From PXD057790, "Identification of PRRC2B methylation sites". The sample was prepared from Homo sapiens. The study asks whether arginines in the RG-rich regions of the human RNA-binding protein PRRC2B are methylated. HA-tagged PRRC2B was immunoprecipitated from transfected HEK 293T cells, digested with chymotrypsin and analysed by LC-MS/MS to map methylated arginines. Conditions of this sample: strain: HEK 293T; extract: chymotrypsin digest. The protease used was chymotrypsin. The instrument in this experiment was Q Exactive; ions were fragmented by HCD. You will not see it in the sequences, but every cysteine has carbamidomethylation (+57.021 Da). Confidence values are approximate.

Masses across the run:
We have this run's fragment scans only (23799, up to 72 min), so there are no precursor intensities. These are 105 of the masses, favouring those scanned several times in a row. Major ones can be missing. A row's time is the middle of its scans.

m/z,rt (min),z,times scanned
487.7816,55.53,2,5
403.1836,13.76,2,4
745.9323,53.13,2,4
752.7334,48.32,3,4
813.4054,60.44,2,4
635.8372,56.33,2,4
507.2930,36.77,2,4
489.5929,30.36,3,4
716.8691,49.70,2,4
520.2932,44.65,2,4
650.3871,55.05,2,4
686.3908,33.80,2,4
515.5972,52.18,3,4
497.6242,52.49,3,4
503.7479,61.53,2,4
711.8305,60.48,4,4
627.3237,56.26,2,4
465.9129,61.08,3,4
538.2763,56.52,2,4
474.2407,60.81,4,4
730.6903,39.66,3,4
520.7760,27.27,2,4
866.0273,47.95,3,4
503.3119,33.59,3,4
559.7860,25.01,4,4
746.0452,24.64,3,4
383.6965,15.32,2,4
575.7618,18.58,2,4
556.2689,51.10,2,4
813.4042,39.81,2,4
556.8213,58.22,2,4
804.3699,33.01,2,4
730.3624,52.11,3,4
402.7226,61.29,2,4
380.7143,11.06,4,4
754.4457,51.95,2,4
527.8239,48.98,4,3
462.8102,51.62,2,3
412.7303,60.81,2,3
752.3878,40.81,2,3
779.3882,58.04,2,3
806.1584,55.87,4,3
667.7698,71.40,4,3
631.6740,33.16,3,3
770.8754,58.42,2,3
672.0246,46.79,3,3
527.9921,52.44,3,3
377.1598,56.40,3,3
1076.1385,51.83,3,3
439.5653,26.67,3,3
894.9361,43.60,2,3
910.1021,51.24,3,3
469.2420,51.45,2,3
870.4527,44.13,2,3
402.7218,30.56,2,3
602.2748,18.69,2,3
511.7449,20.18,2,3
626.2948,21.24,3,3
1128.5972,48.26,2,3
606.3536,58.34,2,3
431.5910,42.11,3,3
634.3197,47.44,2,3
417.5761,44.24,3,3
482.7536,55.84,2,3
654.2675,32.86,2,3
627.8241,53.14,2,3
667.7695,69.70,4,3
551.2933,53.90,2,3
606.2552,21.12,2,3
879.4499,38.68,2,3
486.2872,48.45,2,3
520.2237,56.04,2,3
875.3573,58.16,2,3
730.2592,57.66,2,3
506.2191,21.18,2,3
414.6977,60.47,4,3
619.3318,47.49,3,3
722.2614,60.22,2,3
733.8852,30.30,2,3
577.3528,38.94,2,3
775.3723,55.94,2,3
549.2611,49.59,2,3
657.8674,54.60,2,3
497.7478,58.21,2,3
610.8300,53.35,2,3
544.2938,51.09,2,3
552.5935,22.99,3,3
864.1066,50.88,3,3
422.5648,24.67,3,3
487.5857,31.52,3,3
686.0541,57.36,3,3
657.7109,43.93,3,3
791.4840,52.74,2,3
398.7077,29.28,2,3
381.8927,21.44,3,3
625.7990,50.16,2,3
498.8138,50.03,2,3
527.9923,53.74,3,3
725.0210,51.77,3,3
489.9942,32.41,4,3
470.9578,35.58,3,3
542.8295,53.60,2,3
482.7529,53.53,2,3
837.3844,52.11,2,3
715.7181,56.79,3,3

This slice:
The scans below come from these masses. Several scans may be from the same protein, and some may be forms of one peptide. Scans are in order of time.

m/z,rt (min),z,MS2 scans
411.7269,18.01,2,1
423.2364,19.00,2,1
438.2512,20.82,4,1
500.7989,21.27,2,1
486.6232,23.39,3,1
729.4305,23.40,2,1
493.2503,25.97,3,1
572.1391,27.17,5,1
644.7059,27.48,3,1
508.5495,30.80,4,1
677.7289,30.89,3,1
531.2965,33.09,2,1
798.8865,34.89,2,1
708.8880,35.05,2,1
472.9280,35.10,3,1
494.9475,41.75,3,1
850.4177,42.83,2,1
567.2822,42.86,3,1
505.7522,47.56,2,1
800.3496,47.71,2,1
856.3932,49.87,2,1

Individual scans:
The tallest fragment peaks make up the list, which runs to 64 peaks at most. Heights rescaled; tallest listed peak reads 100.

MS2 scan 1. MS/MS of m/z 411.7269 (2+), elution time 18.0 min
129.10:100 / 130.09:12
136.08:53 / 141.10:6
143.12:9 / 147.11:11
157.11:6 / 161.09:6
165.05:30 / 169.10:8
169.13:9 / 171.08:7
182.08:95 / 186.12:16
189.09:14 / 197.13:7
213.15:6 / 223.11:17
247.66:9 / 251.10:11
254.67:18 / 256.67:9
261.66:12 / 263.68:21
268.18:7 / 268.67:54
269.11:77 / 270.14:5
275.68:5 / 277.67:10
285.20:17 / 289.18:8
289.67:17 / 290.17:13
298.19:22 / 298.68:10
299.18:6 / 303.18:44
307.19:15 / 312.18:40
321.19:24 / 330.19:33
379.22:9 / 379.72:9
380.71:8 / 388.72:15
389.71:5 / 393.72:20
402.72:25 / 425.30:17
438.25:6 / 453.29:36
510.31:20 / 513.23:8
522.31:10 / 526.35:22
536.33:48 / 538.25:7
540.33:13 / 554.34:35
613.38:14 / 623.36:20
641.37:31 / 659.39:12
Rank 1: RKPATSY
Confidence: 95%
Ions assigned: 136.08 (imm. Y), 141.10 (int PA-CO), 161.09 (int TS-CO), 169.10 (int PA), 171.08 (int TS-H2O), 182.08 (y1+), 189.09 (int TS), 251.10 (y2-H2O+), 268.18 (b2-NH3+), 268.67 (b5-H2O++), 269.11 (y2+), 270.14 (int PAT), 277.67 (b5++), 285.20 (b2+), 312.18 (b6-H2O++), 321.19 (b6++), 402.72 (p-H2O++), 425.30 (a4+), 453.29 (b4+), 526.35 (a5+), 536.33 (b5-H2O+), 538.25 (y5+), 554.34 (b5+), 613.38 (a6+), 623.36 (b6-H2O+), 641.37 (b6+)

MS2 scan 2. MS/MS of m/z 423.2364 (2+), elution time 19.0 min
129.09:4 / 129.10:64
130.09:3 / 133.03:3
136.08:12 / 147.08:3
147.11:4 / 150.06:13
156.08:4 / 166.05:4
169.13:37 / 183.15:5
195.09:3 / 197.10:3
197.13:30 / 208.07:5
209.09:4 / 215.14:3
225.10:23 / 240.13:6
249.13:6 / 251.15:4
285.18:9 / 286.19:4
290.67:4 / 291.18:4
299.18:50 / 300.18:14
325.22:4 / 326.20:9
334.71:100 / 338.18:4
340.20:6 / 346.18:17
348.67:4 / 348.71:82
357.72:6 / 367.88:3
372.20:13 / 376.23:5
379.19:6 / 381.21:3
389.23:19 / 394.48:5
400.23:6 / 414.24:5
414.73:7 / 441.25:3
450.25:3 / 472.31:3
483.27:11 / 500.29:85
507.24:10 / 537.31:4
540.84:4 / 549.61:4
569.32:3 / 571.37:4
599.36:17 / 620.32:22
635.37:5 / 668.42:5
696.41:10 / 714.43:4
Rank 1: RSQKPVM
Confidence: 95%
Ions assigned: 150.06 (y1+), 249.13 (y2+), 290.67 (b5-NH3++), 299.18 (b5++), 325.22 (int KPV), 340.20 (b6-NH3++), 346.18 (y3+), 348.71 (b6++), 372.20 (b3+), 414.73 (p-NH3++), 483.27 (b4-NH3+), 500.29 (b4+), 668.42 (a6+), 696.41 (b6+)

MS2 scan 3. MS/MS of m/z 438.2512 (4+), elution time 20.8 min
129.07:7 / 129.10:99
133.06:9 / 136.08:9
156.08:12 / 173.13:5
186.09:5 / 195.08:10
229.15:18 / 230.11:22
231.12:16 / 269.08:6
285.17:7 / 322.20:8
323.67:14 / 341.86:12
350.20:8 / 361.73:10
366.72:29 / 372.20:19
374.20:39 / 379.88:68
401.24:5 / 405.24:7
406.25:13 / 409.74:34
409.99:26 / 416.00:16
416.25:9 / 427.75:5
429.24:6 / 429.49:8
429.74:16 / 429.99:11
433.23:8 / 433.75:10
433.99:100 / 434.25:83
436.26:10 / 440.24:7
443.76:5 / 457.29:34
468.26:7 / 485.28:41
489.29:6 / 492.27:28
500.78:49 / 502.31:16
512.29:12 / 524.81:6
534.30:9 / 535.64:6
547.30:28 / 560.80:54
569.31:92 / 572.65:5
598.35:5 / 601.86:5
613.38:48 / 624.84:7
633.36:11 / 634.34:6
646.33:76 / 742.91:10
Rank 1: GARSIKHEVERRVVN
Confidence: 99%
Ions assigned: 129.07 (b2+), 133.06 (y1+), 285.17 (b3+), 322.20 (y5++), 366.72 (b7-H2O++), 372.20 (b4+), 379.88 (y9+++), 427.75 (y7-NH3++), 433.75 (p-H2O++++), 433.99 (p-NH3++++), 434.25 (p-NH3++++ M+1), 436.26 (y7++), 440.24 (b8++), 457.29 (a5+), 468.26 (b5-NH3+), 485.28 (b5+), 492.27 (y8-NH3++), 500.78 (y8++), 560.80 (y9-NH3++), 569.31 (y9++), 613.38 (b6+), 624.84 (y10-NH3++), 633.36 (y10++)

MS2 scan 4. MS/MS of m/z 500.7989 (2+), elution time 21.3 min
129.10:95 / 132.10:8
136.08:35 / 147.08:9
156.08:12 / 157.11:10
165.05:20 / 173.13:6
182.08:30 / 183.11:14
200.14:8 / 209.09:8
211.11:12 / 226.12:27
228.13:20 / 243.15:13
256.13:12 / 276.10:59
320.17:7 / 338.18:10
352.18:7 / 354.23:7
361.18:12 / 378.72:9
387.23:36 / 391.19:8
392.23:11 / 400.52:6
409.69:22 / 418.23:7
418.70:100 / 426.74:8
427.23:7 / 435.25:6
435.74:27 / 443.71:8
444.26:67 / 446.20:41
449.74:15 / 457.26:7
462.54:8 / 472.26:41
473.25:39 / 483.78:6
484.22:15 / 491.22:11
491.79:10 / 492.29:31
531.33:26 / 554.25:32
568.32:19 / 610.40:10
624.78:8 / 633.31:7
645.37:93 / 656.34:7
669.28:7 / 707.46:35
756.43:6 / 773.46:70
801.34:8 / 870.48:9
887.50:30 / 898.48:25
Rank 1: INKNARATL
Confidence: 99%
Ions assigned: 132.10 (y1+), 200.14 (a2+), 211.11 (b2-NH3+), 228.13 (b2+), 378.72 (y7-NH3++), 387.23 (y7++), 426.74 (b8-NH3++), 435.25 (b8++), 435.74 (y8-NH3++), 444.26 (y8++), 491.79 (p-H2O++), 492.29 (p-NH3++), 531.33 (y5+), 645.37 (y6+), 756.43 (y7-NH3+), 773.46 (y7+), 870.48 (y8-NH3+), 887.50 (y8+)

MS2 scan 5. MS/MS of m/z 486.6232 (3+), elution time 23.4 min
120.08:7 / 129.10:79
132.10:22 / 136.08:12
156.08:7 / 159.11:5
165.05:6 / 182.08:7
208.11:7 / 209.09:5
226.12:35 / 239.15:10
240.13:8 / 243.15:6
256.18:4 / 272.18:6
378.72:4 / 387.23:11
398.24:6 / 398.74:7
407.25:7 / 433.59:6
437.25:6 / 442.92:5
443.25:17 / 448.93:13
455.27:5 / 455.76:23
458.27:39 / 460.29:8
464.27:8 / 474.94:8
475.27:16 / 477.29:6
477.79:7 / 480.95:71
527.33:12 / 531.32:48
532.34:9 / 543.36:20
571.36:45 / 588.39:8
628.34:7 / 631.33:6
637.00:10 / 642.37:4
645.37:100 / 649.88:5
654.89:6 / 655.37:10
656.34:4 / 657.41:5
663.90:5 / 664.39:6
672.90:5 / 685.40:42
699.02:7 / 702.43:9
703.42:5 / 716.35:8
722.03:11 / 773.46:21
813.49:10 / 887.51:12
Compared with scan 4, this peptide measures about 457.26 Da heavier. Recurring here: scan 4's y1+, y5+, y6+, y7+, y7++ and y8+. Shifted by that mass: that scan's b2+ to 685.40 (b6+ here).
Rank 1: VRTTINKNARATL
Confidence: 99%
Ions assigned: 120.08 (b2-NH3++), 132.10 (y1+), 239.15 (b2-NH3+), 243.15 (int NK), 256.18 (b2+), 378.72 (y7-NH3++), 387.23 (y7++), 398.24 (b7-H2O++), 398.74 (b7-NH3++), 407.25 (b7++), 455.27 (b8-H2O++), 455.76 (b8-NH3++), 458.27 (b4+), 460.29 (y4+), 464.27 (b8++), 480.95 (p-NH3+++), 531.32 (y5+), 543.36 (a5+), 571.36 (b5+), 628.34 (y6-NH3+), 645.37 (y6+), 655.37 (b12-NH3++), 685.40 (b6+), 773.46 (y7+), 813.49 (b7+), 887.51 (y8+)

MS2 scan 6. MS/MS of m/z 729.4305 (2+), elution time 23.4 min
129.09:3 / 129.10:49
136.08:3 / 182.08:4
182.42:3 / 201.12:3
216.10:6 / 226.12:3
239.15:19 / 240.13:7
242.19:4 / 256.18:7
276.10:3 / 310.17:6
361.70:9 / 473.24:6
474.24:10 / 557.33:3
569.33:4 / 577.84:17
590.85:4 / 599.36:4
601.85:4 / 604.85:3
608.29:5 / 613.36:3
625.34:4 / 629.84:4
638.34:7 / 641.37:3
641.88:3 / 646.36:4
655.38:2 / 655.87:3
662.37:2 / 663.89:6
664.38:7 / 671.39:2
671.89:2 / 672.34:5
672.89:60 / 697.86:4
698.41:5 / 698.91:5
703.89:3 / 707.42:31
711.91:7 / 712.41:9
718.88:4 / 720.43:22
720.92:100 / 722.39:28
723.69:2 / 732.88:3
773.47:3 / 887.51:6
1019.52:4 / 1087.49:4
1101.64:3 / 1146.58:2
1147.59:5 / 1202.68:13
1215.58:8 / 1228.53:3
The same neutral mass as scan 5, in a different charge state and at about the same time. Shared peaks include scan 5's b2+, y7+ and y8+.
Rank 1: VRTTINKNARATL
Confidence: 99%
Ions assigned: 239.15 (b2-NH3+), 256.18 (b2+), 569.33 (b10-NH3++), 577.84 (b10++), 601.85 (y11++), 604.85 (b11-NH3++), 613.36 (b11++), 655.38 (b12-NH3++), 663.89 (b12++), 671.39 (y12-NH3++), 671.89 (y12-NH3++ M+1), 720.43 (p-H2O++), 720.92 (p-NH3++), 773.47 (y7+), 887.51 (y8+), 1101.64 (y10+), 1202.68 (y11+)

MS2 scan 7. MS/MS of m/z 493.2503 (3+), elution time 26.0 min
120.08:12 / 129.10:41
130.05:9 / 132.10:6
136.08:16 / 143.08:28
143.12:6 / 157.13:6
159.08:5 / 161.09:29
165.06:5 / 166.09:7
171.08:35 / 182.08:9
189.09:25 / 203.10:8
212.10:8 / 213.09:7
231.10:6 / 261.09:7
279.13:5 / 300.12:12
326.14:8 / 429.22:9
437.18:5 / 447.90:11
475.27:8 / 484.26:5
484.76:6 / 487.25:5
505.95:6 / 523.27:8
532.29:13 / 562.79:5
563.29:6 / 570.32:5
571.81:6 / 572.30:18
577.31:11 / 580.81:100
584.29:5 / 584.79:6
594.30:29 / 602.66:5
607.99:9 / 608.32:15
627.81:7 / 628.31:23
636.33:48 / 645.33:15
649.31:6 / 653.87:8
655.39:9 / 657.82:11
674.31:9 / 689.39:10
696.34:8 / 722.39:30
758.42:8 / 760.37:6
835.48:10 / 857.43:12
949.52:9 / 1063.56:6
Rank 1: STEPNNLKARNSF
Confidence: 99%
Ions assigned: 120.08 (imm. F), 161.09 (a2+), 166.09 (y1+), 171.08 (b2-H2O+), 189.09 (b2+), 203.10 (int TE-CO), 212.10 (int PN), 213.09 (int TE-H2O), 231.10 (int TE), 300.12 (b3-H2O+), 326.14 (int PNN), 429.22 (int ARNS), 475.27 (y8++), 487.25 (p-H2O+++), 523.27 (y4+), 532.29 (y9++), 571.81 (y10-H2O++), 572.30 (y10-NH3++), 580.81 (y10++), 594.30 (y5+), 636.33 (y11-H2O++), 645.33 (y11++), 722.39 (y6+), 835.48 (y7+), 949.52 (y8+), 1063.56 (y9+)

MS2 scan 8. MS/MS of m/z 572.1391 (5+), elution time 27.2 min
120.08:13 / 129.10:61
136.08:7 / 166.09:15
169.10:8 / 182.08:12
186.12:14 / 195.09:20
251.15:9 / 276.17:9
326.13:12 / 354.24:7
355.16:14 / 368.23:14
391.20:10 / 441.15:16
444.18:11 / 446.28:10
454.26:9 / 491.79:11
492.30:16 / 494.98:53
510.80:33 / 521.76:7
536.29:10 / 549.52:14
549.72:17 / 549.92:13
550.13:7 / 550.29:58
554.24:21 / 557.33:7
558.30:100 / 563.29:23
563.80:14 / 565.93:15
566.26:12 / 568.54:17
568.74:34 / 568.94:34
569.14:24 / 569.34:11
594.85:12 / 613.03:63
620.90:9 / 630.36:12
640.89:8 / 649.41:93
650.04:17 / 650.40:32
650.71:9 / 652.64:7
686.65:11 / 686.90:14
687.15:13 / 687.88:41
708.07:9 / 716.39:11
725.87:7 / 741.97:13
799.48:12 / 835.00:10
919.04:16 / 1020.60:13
Rank 1: IHRKTVGVEPAADGKGVVVVIKRRSGQ
Confidence: 90%
Ions assigned: 251.15 (b2+), 355.16 (int PAAD), 368.23 (b6++), 446.28 (b8++), 494.98 (y14+++), 510.80 (b9++), 549.52 (y26^5), 549.72 (y26^5 M+1), 549.92 (y26^5 M+2), 550.13 (y26^5 M+3), 568.54 (p-H2O^5), 568.74 (p-NH3^5), 568.94 (p-NH3^5 M+1), 569.14 (p-NH3^5 M+2), 569.34 (p-NH3^5 M+3), 594.85 (b11++), 613.03 (y18+++), 620.90 (y11++), 630.36 (b12++), 640.89 (y12-NH3++), 649.41 (y12++), 687.88 (b13++), 708.07 (y21+++), 716.39 (b14++), 741.97 (y14++), 799.48 (y15++), 835.00 (y16++), 919.04 (y18++), 1020.60 (b9+)

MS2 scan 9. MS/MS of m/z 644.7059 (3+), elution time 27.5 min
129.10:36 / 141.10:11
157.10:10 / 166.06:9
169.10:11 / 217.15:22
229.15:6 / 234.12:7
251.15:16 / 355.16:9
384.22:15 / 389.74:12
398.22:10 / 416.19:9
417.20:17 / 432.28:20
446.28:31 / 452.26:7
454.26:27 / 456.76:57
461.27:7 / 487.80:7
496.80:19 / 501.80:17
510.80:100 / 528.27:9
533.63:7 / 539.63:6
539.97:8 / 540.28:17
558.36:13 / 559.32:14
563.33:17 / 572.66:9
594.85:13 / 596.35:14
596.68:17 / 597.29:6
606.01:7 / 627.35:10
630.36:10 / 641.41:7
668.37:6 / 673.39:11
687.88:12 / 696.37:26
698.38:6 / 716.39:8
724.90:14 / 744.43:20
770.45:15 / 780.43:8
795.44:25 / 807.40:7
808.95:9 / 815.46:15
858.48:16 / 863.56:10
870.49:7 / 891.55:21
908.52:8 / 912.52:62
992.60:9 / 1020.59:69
Compared with scan 8, the neutral mass is about 924.56 Da lighter. Recurring here: that scan's b2+, b8++, b9+, b9++, b11++, b12++, b13++ and b14++. Shifted by that mass, divided by the ion's charge: scan 8's y18++ to 456.76 (y10++ here).
Rank 1: IHRKTVGVEPAADGKGVVV
Confidence: 99%
Ions assigned: 129.10 (int VG-CO), 141.10 (int PA-CO), 157.10 (int VG), 169.10 (int PA), 217.15 (y2+), 251.15 (b2+), 355.16 (int PAAD), 446.28 (b8++), 456.76 (y10++), 501.80 (b9-H2O++), 510.80 (b9++), 540.28 (int PAADGK), 558.36 (y6+), 559.32 (b10++), 594.85 (b11++), 630.36 (b12++), 673.39 (y7+), 687.88 (b13++), 716.39 (b14++), 744.43 (y8+), 780.43 (b15++), 808.95 (b16++), 815.46 (y9+), 858.48 (b17++), 863.56 (a8+), 891.55 (b8+), 912.52 (y10+), 992.60 (a9+), 1020.59 (b9+)

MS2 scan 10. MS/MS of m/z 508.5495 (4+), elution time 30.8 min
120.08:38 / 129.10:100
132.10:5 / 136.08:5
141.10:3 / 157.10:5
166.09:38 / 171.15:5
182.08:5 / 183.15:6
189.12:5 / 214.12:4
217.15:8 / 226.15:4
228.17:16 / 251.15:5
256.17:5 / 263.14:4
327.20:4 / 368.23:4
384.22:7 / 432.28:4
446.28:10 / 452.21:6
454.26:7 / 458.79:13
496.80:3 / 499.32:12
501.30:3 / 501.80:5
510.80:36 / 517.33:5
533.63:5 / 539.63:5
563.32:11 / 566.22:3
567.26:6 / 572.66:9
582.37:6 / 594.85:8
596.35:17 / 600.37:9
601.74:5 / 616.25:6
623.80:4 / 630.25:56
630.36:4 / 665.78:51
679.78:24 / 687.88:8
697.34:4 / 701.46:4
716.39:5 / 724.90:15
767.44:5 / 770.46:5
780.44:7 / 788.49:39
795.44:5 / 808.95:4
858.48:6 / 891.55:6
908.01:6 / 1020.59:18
Relative to scan 9, this peptide measures about 99.07 Da heavier. Recurring here: scan 9's b11++, b12++, b13++, b14++, b15++, b16++, b17++ and y2+.
Rank 1: IHRKTVGVEPAADGKGVVVV
Confidence: 99%
Ions assigned: 217.15 (y2+), 251.15 (b2+), 256.17 (int VGV), 368.23 (b6++), 446.28 (b8++), 501.80 (b9-H2O++), 510.80 (b9++), 517.33 (b4-H2O+), 539.63 (b16+++), 572.66 (b17+++), 594.85 (b11++), 630.36 (b12++), 687.88 (b13++), 716.39 (b14++), 780.44 (b15++), 808.95 (b16++), 858.48 (b17++), 891.55 (b8+), 908.01 (b18++), 1020.59 (b9+)

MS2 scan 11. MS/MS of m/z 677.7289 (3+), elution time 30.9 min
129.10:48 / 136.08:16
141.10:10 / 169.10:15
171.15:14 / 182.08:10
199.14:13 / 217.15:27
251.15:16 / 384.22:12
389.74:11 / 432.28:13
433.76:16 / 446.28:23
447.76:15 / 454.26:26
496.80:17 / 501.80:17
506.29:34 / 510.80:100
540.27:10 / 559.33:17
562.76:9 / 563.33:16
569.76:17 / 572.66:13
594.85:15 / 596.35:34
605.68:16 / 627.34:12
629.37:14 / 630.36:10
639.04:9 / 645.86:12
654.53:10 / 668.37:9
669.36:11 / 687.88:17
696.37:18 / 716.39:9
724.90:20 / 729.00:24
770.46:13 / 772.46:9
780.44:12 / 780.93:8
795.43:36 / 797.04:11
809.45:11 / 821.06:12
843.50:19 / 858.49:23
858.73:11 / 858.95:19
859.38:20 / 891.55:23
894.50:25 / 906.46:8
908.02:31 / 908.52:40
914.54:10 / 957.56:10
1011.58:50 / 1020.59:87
The same neutral mass as scan 10, at another charge and at about the same time. The peaks in common include scan 10's b11++, b12++, b13++, b14++, b15++, b17++, b18++ and y2+.
Rank 1: IHRKTVGVEPAADGKGVVVV
Confidence: 99%
Ions assigned: 141.10 (int PA-CO), 169.10 (int PA), 199.14 (y2-H2O+), 217.15 (y2+), 251.15 (b2+), 446.28 (b8++), 501.80 (b9-H2O++), 506.29 (y11++), 510.80 (b9++), 540.27 (int PAADGK), 559.33 (b10++), 594.85 (b11++), 630.36 (b12++), 687.88 (b13++), 716.39 (b14++), 772.46 (y8+), 780.44 (b15++), 843.50 (y9+), 858.49 (b17++), 891.55 (b8+), 908.02 (b18++), 908.52 (b18++ M+1), 914.54 (y10+), 957.56 (b19++), 1011.58 (y11+), 1020.59 (b9+)

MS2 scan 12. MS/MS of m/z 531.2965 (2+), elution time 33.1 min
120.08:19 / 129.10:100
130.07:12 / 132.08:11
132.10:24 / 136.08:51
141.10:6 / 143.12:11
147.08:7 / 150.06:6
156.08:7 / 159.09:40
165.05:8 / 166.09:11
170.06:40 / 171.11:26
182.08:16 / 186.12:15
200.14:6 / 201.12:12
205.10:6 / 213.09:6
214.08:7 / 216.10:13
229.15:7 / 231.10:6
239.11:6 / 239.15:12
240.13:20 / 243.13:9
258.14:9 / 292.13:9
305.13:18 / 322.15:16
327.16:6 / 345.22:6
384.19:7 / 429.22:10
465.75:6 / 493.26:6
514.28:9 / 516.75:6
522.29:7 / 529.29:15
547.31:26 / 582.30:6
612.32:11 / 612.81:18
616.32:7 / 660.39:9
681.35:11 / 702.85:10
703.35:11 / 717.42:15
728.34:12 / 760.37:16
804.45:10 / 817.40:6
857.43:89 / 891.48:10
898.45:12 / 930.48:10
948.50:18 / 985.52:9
Rank 1: LGSSGIGKTEL
Confidence: 99%
Ions assigned: 132.10 (y1+), 143.12 (a2+), 171.11 (b2+), 240.13 (b3-H2O+), 243.13 (y2-H2O+), 258.14 (b3+), 327.16 (b4-H2O+), 384.19 (b5-H2O+), 465.75 (b10++), 522.29 (p-H2O++), 547.31 (y5+), 660.39 (y6+), 717.42 (y7+), 804.45 (y8+), 891.48 (y9+), 930.48 (b10+), 948.50 (y10+)

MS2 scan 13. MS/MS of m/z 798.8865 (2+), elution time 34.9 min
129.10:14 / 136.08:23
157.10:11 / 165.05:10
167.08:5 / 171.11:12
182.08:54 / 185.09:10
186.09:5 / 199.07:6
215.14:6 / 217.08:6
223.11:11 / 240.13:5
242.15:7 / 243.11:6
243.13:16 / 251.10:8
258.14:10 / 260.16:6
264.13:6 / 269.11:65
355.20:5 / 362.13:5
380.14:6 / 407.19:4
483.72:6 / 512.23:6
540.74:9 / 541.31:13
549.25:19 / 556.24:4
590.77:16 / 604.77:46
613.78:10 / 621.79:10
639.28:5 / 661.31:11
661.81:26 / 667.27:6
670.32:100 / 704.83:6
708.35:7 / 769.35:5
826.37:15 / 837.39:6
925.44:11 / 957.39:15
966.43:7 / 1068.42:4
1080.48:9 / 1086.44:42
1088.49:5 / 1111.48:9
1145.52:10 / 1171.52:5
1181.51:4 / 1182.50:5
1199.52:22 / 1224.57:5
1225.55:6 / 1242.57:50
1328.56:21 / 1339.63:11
Rank 1: IGSPPGYVGHEEGGQL
Confidence: 99%
Ions assigned: 136.08 (imm. Y), 171.11 (b2+), 240.13 (b3-H2O+), 242.15 (y2-H2O+), 243.11 (int GGQ), 243.13 (y2-NH3+), 258.14 (b3+), 260.16 (y2+), 355.20 (b4+), 621.79 (y12++), 661.31 (y13-H2O++), 661.81 (y13-NH3++), 670.32 (y13++), 704.83 (y14-H2O++), 769.35 (y7+), 826.37 (y8+), 925.44 (y9+), 1088.49 (y10+), 1145.52 (y11+), 1224.57 (y12-H2O+), 1225.55 (y12-NH3+), 1242.57 (y12+), 1339.63 (y13+)
Probably co-isolated: KYDYNSGEELESY (2+), giving 182.08 (y1+), 269.11 (y2+), 407.19 (b3+), 957.39 (b8+), 1086.44 (b9+), 1199.52 (b10+), 1328.56 (b11+)

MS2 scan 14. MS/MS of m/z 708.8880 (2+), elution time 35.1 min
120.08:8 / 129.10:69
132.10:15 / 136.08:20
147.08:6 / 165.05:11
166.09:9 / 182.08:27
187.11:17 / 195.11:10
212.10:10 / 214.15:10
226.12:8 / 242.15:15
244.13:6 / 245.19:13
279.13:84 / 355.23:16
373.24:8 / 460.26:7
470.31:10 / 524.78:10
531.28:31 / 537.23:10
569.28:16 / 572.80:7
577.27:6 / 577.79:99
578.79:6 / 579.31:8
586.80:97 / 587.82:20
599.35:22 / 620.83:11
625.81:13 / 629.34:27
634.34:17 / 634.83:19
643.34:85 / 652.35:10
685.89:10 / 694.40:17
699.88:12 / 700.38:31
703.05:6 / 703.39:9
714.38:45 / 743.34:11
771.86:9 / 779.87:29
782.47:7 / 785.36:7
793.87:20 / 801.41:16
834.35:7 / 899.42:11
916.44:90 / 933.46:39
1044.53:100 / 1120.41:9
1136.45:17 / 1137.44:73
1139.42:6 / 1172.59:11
Rank 1: RITVEDSDKQLL
Confidence: 99%
Ions assigned: 132.10 (y1+), 214.15 (int QL-CO), 242.15 (int QL), 244.13 (int DK), 245.19 (y2+), 355.23 (y3-H2O+), 373.24 (y3+), 470.31 (b4+), 577.79 (b10-H2O++), 586.80 (b10++), 599.35 (b5+), 634.34 (b11-H2O++), 634.83 (b11-NH3++), 643.34 (b11++), 699.88 (p-H2O++), 700.38 (p-NH3++), 703.39 (y6+), 714.38 (b6+), 801.41 (b7+), 899.42 (b8-NH3+), 916.44 (b8+), 1044.53 (b9+), 1172.59 (b10+)

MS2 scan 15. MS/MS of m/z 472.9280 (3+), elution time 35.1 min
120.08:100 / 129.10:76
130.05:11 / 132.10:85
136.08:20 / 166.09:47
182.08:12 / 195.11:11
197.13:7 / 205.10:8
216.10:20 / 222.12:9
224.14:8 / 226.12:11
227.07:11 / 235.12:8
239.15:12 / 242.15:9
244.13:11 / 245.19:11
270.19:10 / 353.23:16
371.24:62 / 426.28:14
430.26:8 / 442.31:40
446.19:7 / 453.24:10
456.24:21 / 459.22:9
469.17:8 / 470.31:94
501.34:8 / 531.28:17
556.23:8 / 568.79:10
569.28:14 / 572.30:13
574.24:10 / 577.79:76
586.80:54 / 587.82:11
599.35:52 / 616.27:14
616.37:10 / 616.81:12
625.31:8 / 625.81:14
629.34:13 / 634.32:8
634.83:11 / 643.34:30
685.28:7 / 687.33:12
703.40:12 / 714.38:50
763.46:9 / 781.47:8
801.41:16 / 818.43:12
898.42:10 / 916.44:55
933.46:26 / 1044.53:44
The same neutral mass as scan 14, in a different charge state and at about the same time. Shared peaks include that scan's b7+, b8+, b9+, b10++, b11++, y1+, y2+ and y6+.
Rank 1: RITVEDSDKQLL
Confidence: 99%
Ions assigned: 132.10 (y1+), 242.15 (int QL), 244.13 (int DK), 245.19 (y2+), 270.19 (b2+), 353.23 (b3-H2O+), 371.24 (b3+), 442.31 (a4+), 446.19 (int DSDK), 459.22 (int SDKQ), 470.31 (b4+), 501.34 (y4+), 577.79 (b10-H2O++), 586.80 (b10++), 599.35 (b5+), 616.37 (y5+), 634.83 (b11-NH3++), 643.34 (b11++), 703.40 (y6+), 714.38 (b6+), 801.41 (b7+), 818.43 (y7+), 898.42 (b8-H2O+), 916.44 (b8+), 1044.53 (b9+)

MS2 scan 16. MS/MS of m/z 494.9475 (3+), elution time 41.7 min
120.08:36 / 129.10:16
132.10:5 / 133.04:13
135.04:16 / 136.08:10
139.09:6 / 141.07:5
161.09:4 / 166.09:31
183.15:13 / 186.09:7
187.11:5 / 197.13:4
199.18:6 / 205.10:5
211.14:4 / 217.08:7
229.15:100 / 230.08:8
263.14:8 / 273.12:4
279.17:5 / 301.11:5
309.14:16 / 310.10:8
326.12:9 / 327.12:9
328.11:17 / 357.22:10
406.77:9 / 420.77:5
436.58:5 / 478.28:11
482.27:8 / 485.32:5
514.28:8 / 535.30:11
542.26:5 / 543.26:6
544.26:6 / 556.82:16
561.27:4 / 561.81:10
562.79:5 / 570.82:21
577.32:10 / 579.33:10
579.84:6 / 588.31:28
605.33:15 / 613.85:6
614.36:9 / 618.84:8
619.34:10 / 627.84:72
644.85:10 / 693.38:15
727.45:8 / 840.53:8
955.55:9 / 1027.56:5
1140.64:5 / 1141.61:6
Rank 1: RTVKELLDGGANPL
Confidence: 99%
Ions assigned: 132.10 (y1+), 186.09 (int AN), 211.14 (y2-H2O+), 229.15 (y2+), 230.08 (int DGG), 301.11 (int DGGA), 357.22 (b3+), 420.77 (b7++), 478.28 (b8++), 485.32 (b4+), 535.30 (b10++), 561.81 (b11-H2O++), 570.82 (b11++), 614.36 (b5+), 618.84 (b12-H2O++), 619.34 (b12-NH3++), 627.84 (b12++), 727.45 (b6+), 840.53 (b7+), 955.55 (b8+), 1140.64 (b11+)

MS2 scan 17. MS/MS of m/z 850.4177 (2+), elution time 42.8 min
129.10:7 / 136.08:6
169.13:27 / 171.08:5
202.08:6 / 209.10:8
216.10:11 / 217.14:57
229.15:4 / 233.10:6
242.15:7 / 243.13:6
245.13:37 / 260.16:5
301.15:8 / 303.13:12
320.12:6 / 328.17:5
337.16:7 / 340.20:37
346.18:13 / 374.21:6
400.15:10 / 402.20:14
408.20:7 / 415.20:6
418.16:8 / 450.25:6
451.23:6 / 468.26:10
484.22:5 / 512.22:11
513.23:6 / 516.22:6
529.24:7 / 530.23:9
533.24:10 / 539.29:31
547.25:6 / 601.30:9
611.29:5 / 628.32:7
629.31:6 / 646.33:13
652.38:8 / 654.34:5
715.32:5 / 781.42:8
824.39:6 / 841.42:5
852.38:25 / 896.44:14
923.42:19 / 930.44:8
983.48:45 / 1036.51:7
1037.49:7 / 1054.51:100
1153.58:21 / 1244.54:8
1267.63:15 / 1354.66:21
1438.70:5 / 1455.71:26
Rank 1: IMTSNVASDEIAQHAL
Confidence: 99%
Ions assigned: 202.08 (int SN), 209.10 (int HA), 217.14 (a2+), 233.10 (int MT), 243.13 (int EI), 245.13 (b2+), 301.15 (int SNV), 303.13 (int TSN), 320.12 (int MTS), 328.17 (b3-H2O+), 337.16 (int AQH), 340.20 (y3+), 346.18 (b3+), 402.20 (int TSNV), 408.20 (int AQHA), 415.20 (b4-H2O+), 450.25 (y4-H2O+), 451.23 (y4-NH3+), 468.26 (y4+), 529.24 (b5-H2O+), 530.23 (b5-NH3+), 539.29 (y5+), 547.25 (b5+), 652.38 (y6+), 781.42 (y7+), 841.42 (p-H2O++), 896.44 (y8+), 983.48 (y9+), 1036.51 (y10-H2O+), 1037.49 (y10-NH3+), 1054.51 (y10+), 1153.58 (y11+), 1267.63 (y12+), 1354.66 (y13+), 1455.71 (y14+)

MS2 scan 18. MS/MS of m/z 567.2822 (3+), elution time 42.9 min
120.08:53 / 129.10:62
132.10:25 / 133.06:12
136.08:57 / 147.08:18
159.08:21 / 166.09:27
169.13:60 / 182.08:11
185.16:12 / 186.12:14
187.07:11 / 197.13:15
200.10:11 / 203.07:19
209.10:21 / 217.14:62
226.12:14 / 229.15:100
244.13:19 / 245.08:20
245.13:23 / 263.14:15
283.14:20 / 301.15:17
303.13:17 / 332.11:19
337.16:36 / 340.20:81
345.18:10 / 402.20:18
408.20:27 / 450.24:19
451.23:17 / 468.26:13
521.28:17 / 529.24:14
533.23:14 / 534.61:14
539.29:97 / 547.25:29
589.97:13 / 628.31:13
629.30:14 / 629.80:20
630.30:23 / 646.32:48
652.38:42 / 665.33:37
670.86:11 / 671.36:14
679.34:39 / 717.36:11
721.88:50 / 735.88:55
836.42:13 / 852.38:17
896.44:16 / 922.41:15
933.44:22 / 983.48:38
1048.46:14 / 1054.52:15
Same neutral mass as scan 17, at another charge and at about the same time. Recurring here: scan 17's b5+, y3+, y4+, y5+, y6+, y8+, y9+ and y10+.
Rank 1: IMTSNVASDEIAQHAL
Confidence: 99%
Ions assigned: 132.10 (y1+), 217.14 (a2+), 226.12 (y4-NH3++), 245.13 (b2+), 301.15 (int SNV), 303.13 (int TSN), 332.11 (int SDE), 337.16 (int AQH), 340.20 (y3+), 402.20 (int TSNV), 408.20 (int AQHA), 450.24 (y4-H2O+), 451.23 (y4-NH3+), 468.26 (y4+), 529.24 (b5-H2O+), 539.29 (y5+), 547.25 (b5+), 628.31 (b6-H2O+), 629.30 (b6-NH3+), 646.32 (b6+), 652.38 (y6+), 717.36 (b7+), 896.44 (y8+), 983.48 (y9+), 1048.46 (b10+), 1054.52 (y10+)

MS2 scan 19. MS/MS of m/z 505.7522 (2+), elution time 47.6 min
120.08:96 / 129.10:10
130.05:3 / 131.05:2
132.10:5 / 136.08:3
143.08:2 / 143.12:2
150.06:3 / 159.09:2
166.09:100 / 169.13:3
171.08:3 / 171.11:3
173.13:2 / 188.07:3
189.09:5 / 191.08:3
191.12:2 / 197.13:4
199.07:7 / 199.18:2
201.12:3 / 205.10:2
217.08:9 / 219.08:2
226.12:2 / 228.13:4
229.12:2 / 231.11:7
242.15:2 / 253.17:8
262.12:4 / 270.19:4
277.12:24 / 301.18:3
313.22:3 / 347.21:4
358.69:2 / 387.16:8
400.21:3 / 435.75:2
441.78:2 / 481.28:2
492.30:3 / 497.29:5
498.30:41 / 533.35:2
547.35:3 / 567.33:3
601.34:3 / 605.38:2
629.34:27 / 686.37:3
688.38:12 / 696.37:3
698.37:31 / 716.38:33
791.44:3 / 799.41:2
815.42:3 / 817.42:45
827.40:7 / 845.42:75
Rank 1: IRLDMSEF
Confidence: 95%
Ions assigned: 120.08 (imm. F), 166.09 (y1+), 189.09 (int SE-CO), 191.08 (int MS-CO), 199.07 (int SE-H2O), 201.12 (int LD-CO), 217.08 (int SE), 219.08 (int MS), 229.12 (int LD), 253.17 (b2-NH3+), 270.19 (b2+), 277.12 (y2-H2O+), 358.69 (b6++), 481.28 (b4-NH3+), 498.30 (b4+), 629.34 (b5+), 688.38 (a6+), 698.37 (b6-H2O+), 716.38 (b6+), 817.42 (a7+), 827.40 (b7-H2O+), 845.42 (b7+)

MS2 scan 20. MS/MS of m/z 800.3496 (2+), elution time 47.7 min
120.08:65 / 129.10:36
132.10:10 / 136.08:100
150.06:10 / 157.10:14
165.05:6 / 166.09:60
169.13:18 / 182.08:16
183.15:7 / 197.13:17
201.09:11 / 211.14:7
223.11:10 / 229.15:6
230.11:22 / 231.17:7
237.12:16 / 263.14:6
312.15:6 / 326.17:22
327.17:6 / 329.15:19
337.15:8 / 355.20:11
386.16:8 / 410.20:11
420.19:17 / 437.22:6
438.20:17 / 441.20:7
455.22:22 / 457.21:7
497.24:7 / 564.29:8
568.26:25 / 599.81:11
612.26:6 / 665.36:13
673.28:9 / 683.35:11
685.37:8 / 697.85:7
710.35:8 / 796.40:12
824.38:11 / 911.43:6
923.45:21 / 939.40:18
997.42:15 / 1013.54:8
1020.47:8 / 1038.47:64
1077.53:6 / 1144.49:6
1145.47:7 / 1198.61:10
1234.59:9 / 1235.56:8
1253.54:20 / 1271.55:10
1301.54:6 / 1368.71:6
Rank 1: AAGADPNLGDDFSSVY at M+1
Confidence: 80%
Other contenders: anything else (20%)
Ions assigned: 120.08 (imm. F), 136.08 (imm. Y), 182.08 (y1+), 263.14 (y2-H2O+), 386.16 (b5+), 612.26 (int PNLGDD), 710.35 (b8+), 997.42 (b11+), 1144.49 (b12+), 1301.54 (b14-NH3+)

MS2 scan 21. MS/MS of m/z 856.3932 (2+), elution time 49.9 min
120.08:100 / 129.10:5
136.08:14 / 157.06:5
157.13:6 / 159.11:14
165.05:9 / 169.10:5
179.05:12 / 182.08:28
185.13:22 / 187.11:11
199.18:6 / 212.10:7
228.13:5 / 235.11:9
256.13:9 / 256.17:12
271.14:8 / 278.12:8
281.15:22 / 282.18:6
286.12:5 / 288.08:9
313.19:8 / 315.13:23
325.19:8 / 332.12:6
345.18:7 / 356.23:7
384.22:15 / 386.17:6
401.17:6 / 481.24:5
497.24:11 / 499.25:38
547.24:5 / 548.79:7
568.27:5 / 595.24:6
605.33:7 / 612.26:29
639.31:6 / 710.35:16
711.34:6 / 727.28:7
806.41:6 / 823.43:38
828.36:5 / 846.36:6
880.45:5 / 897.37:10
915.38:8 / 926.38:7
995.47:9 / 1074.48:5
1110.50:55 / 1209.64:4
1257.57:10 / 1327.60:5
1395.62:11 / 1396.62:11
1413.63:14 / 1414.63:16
Rank 1: LAAGADPNLGDDFSSVY
Confidence: 99%
Ions assigned: 120.08 (imm. F), 136.08 (imm. Y), 157.13 (a2+), 159.11 (int SV-CO), 169.10 (int SV-H2O), 182.08 (y1+), 185.13 (b2+), 187.11 (int SV), 212.10 (int PN), 228.13 (int NL), 235.11 (int FS), 256.17 (b3+), 271.14 (int AAGA), 281.15 (y2+), 288.08 (int GDD), 313.19 (b4+), 315.13 (int AGAD), 325.19 (int PNL), 356.23 (a5+), 384.22 (b5+), 401.17 (int LGDD), 481.24 (b6-H2O+), 497.24 (int PNLGD), 499.25 (b6+), 612.26 (int PNLGDD), 710.35 (b8+), 823.43 (b9+), 880.45 (b10+), 995.47 (b11+), 1110.50 (b12+), 1257.57 (b13+), 1413.63 (b15-H2O+), 1414.63 (b15-H2O+ M+1)

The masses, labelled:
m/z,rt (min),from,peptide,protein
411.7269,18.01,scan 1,RKPATSY,RPL28
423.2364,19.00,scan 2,RSQKPVM,RPL28
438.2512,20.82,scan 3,GARSIKHEVERRVVN,CLPB
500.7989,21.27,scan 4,INKNARATL,RPL28
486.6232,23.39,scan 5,VRTTINKNARATL,RPL28
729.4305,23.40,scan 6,VRTTINKNARATL,RPL28
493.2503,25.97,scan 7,STEPNNLKARNSF,RPL28
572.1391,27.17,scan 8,IHRKTVGVEPAADGKGVVVVIKRRSGQ,RPL28
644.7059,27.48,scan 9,IHRKTVGVEPAADGKGVVV,RPL28
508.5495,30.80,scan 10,IHRKTVGVEPAADGKGVVVV,RPL28
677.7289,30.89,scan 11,IHRKTVGVEPAADGKGVVVV,RPL28
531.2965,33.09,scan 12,LGSSGIGKTEL,CLPB
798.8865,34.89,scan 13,IGSPPGYVGHEEGGQL,CLPB
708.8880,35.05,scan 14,RITVEDSDKQLL,CLPB
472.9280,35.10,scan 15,RITVEDSDKQLL,CLPB
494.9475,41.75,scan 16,RTVKELLDGGANPL,CLPB
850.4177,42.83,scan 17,IMTSNVASDEIAQHAL,CLPB
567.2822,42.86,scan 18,IMTSNVASDEIAQHAL,CLPB
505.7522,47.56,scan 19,IRLDMSEF,CLPB
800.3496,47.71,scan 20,AAGADPNLGDDFSSVY at M+1 (uncertain),"CLPB, if the peptide is right"
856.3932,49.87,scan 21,LAAGADPNLGDDFSSVY,CLPB

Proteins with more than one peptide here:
- Scans 1, 2, 4, 5, 6, 7, 8, 9, 10 and 11: 8 peptides of Large ribosomal subunit protein eL28 (RPL28, P46779). These scans cover residues 26-38, 44-90 and 119-125 of its 137 residues.
- Scans 3, 12, 13, 14, 15, 16, 17, 18, 19 and 21: 8 peptides of Mitochondrial disaggregase (CLPB, Q9H078). These scans cover residues 187-203, 280-293, 380-390, 407-414, 424-439, 492-507, 618-632 and 650-661 of its 707 residues. Scan 20 may belong here too.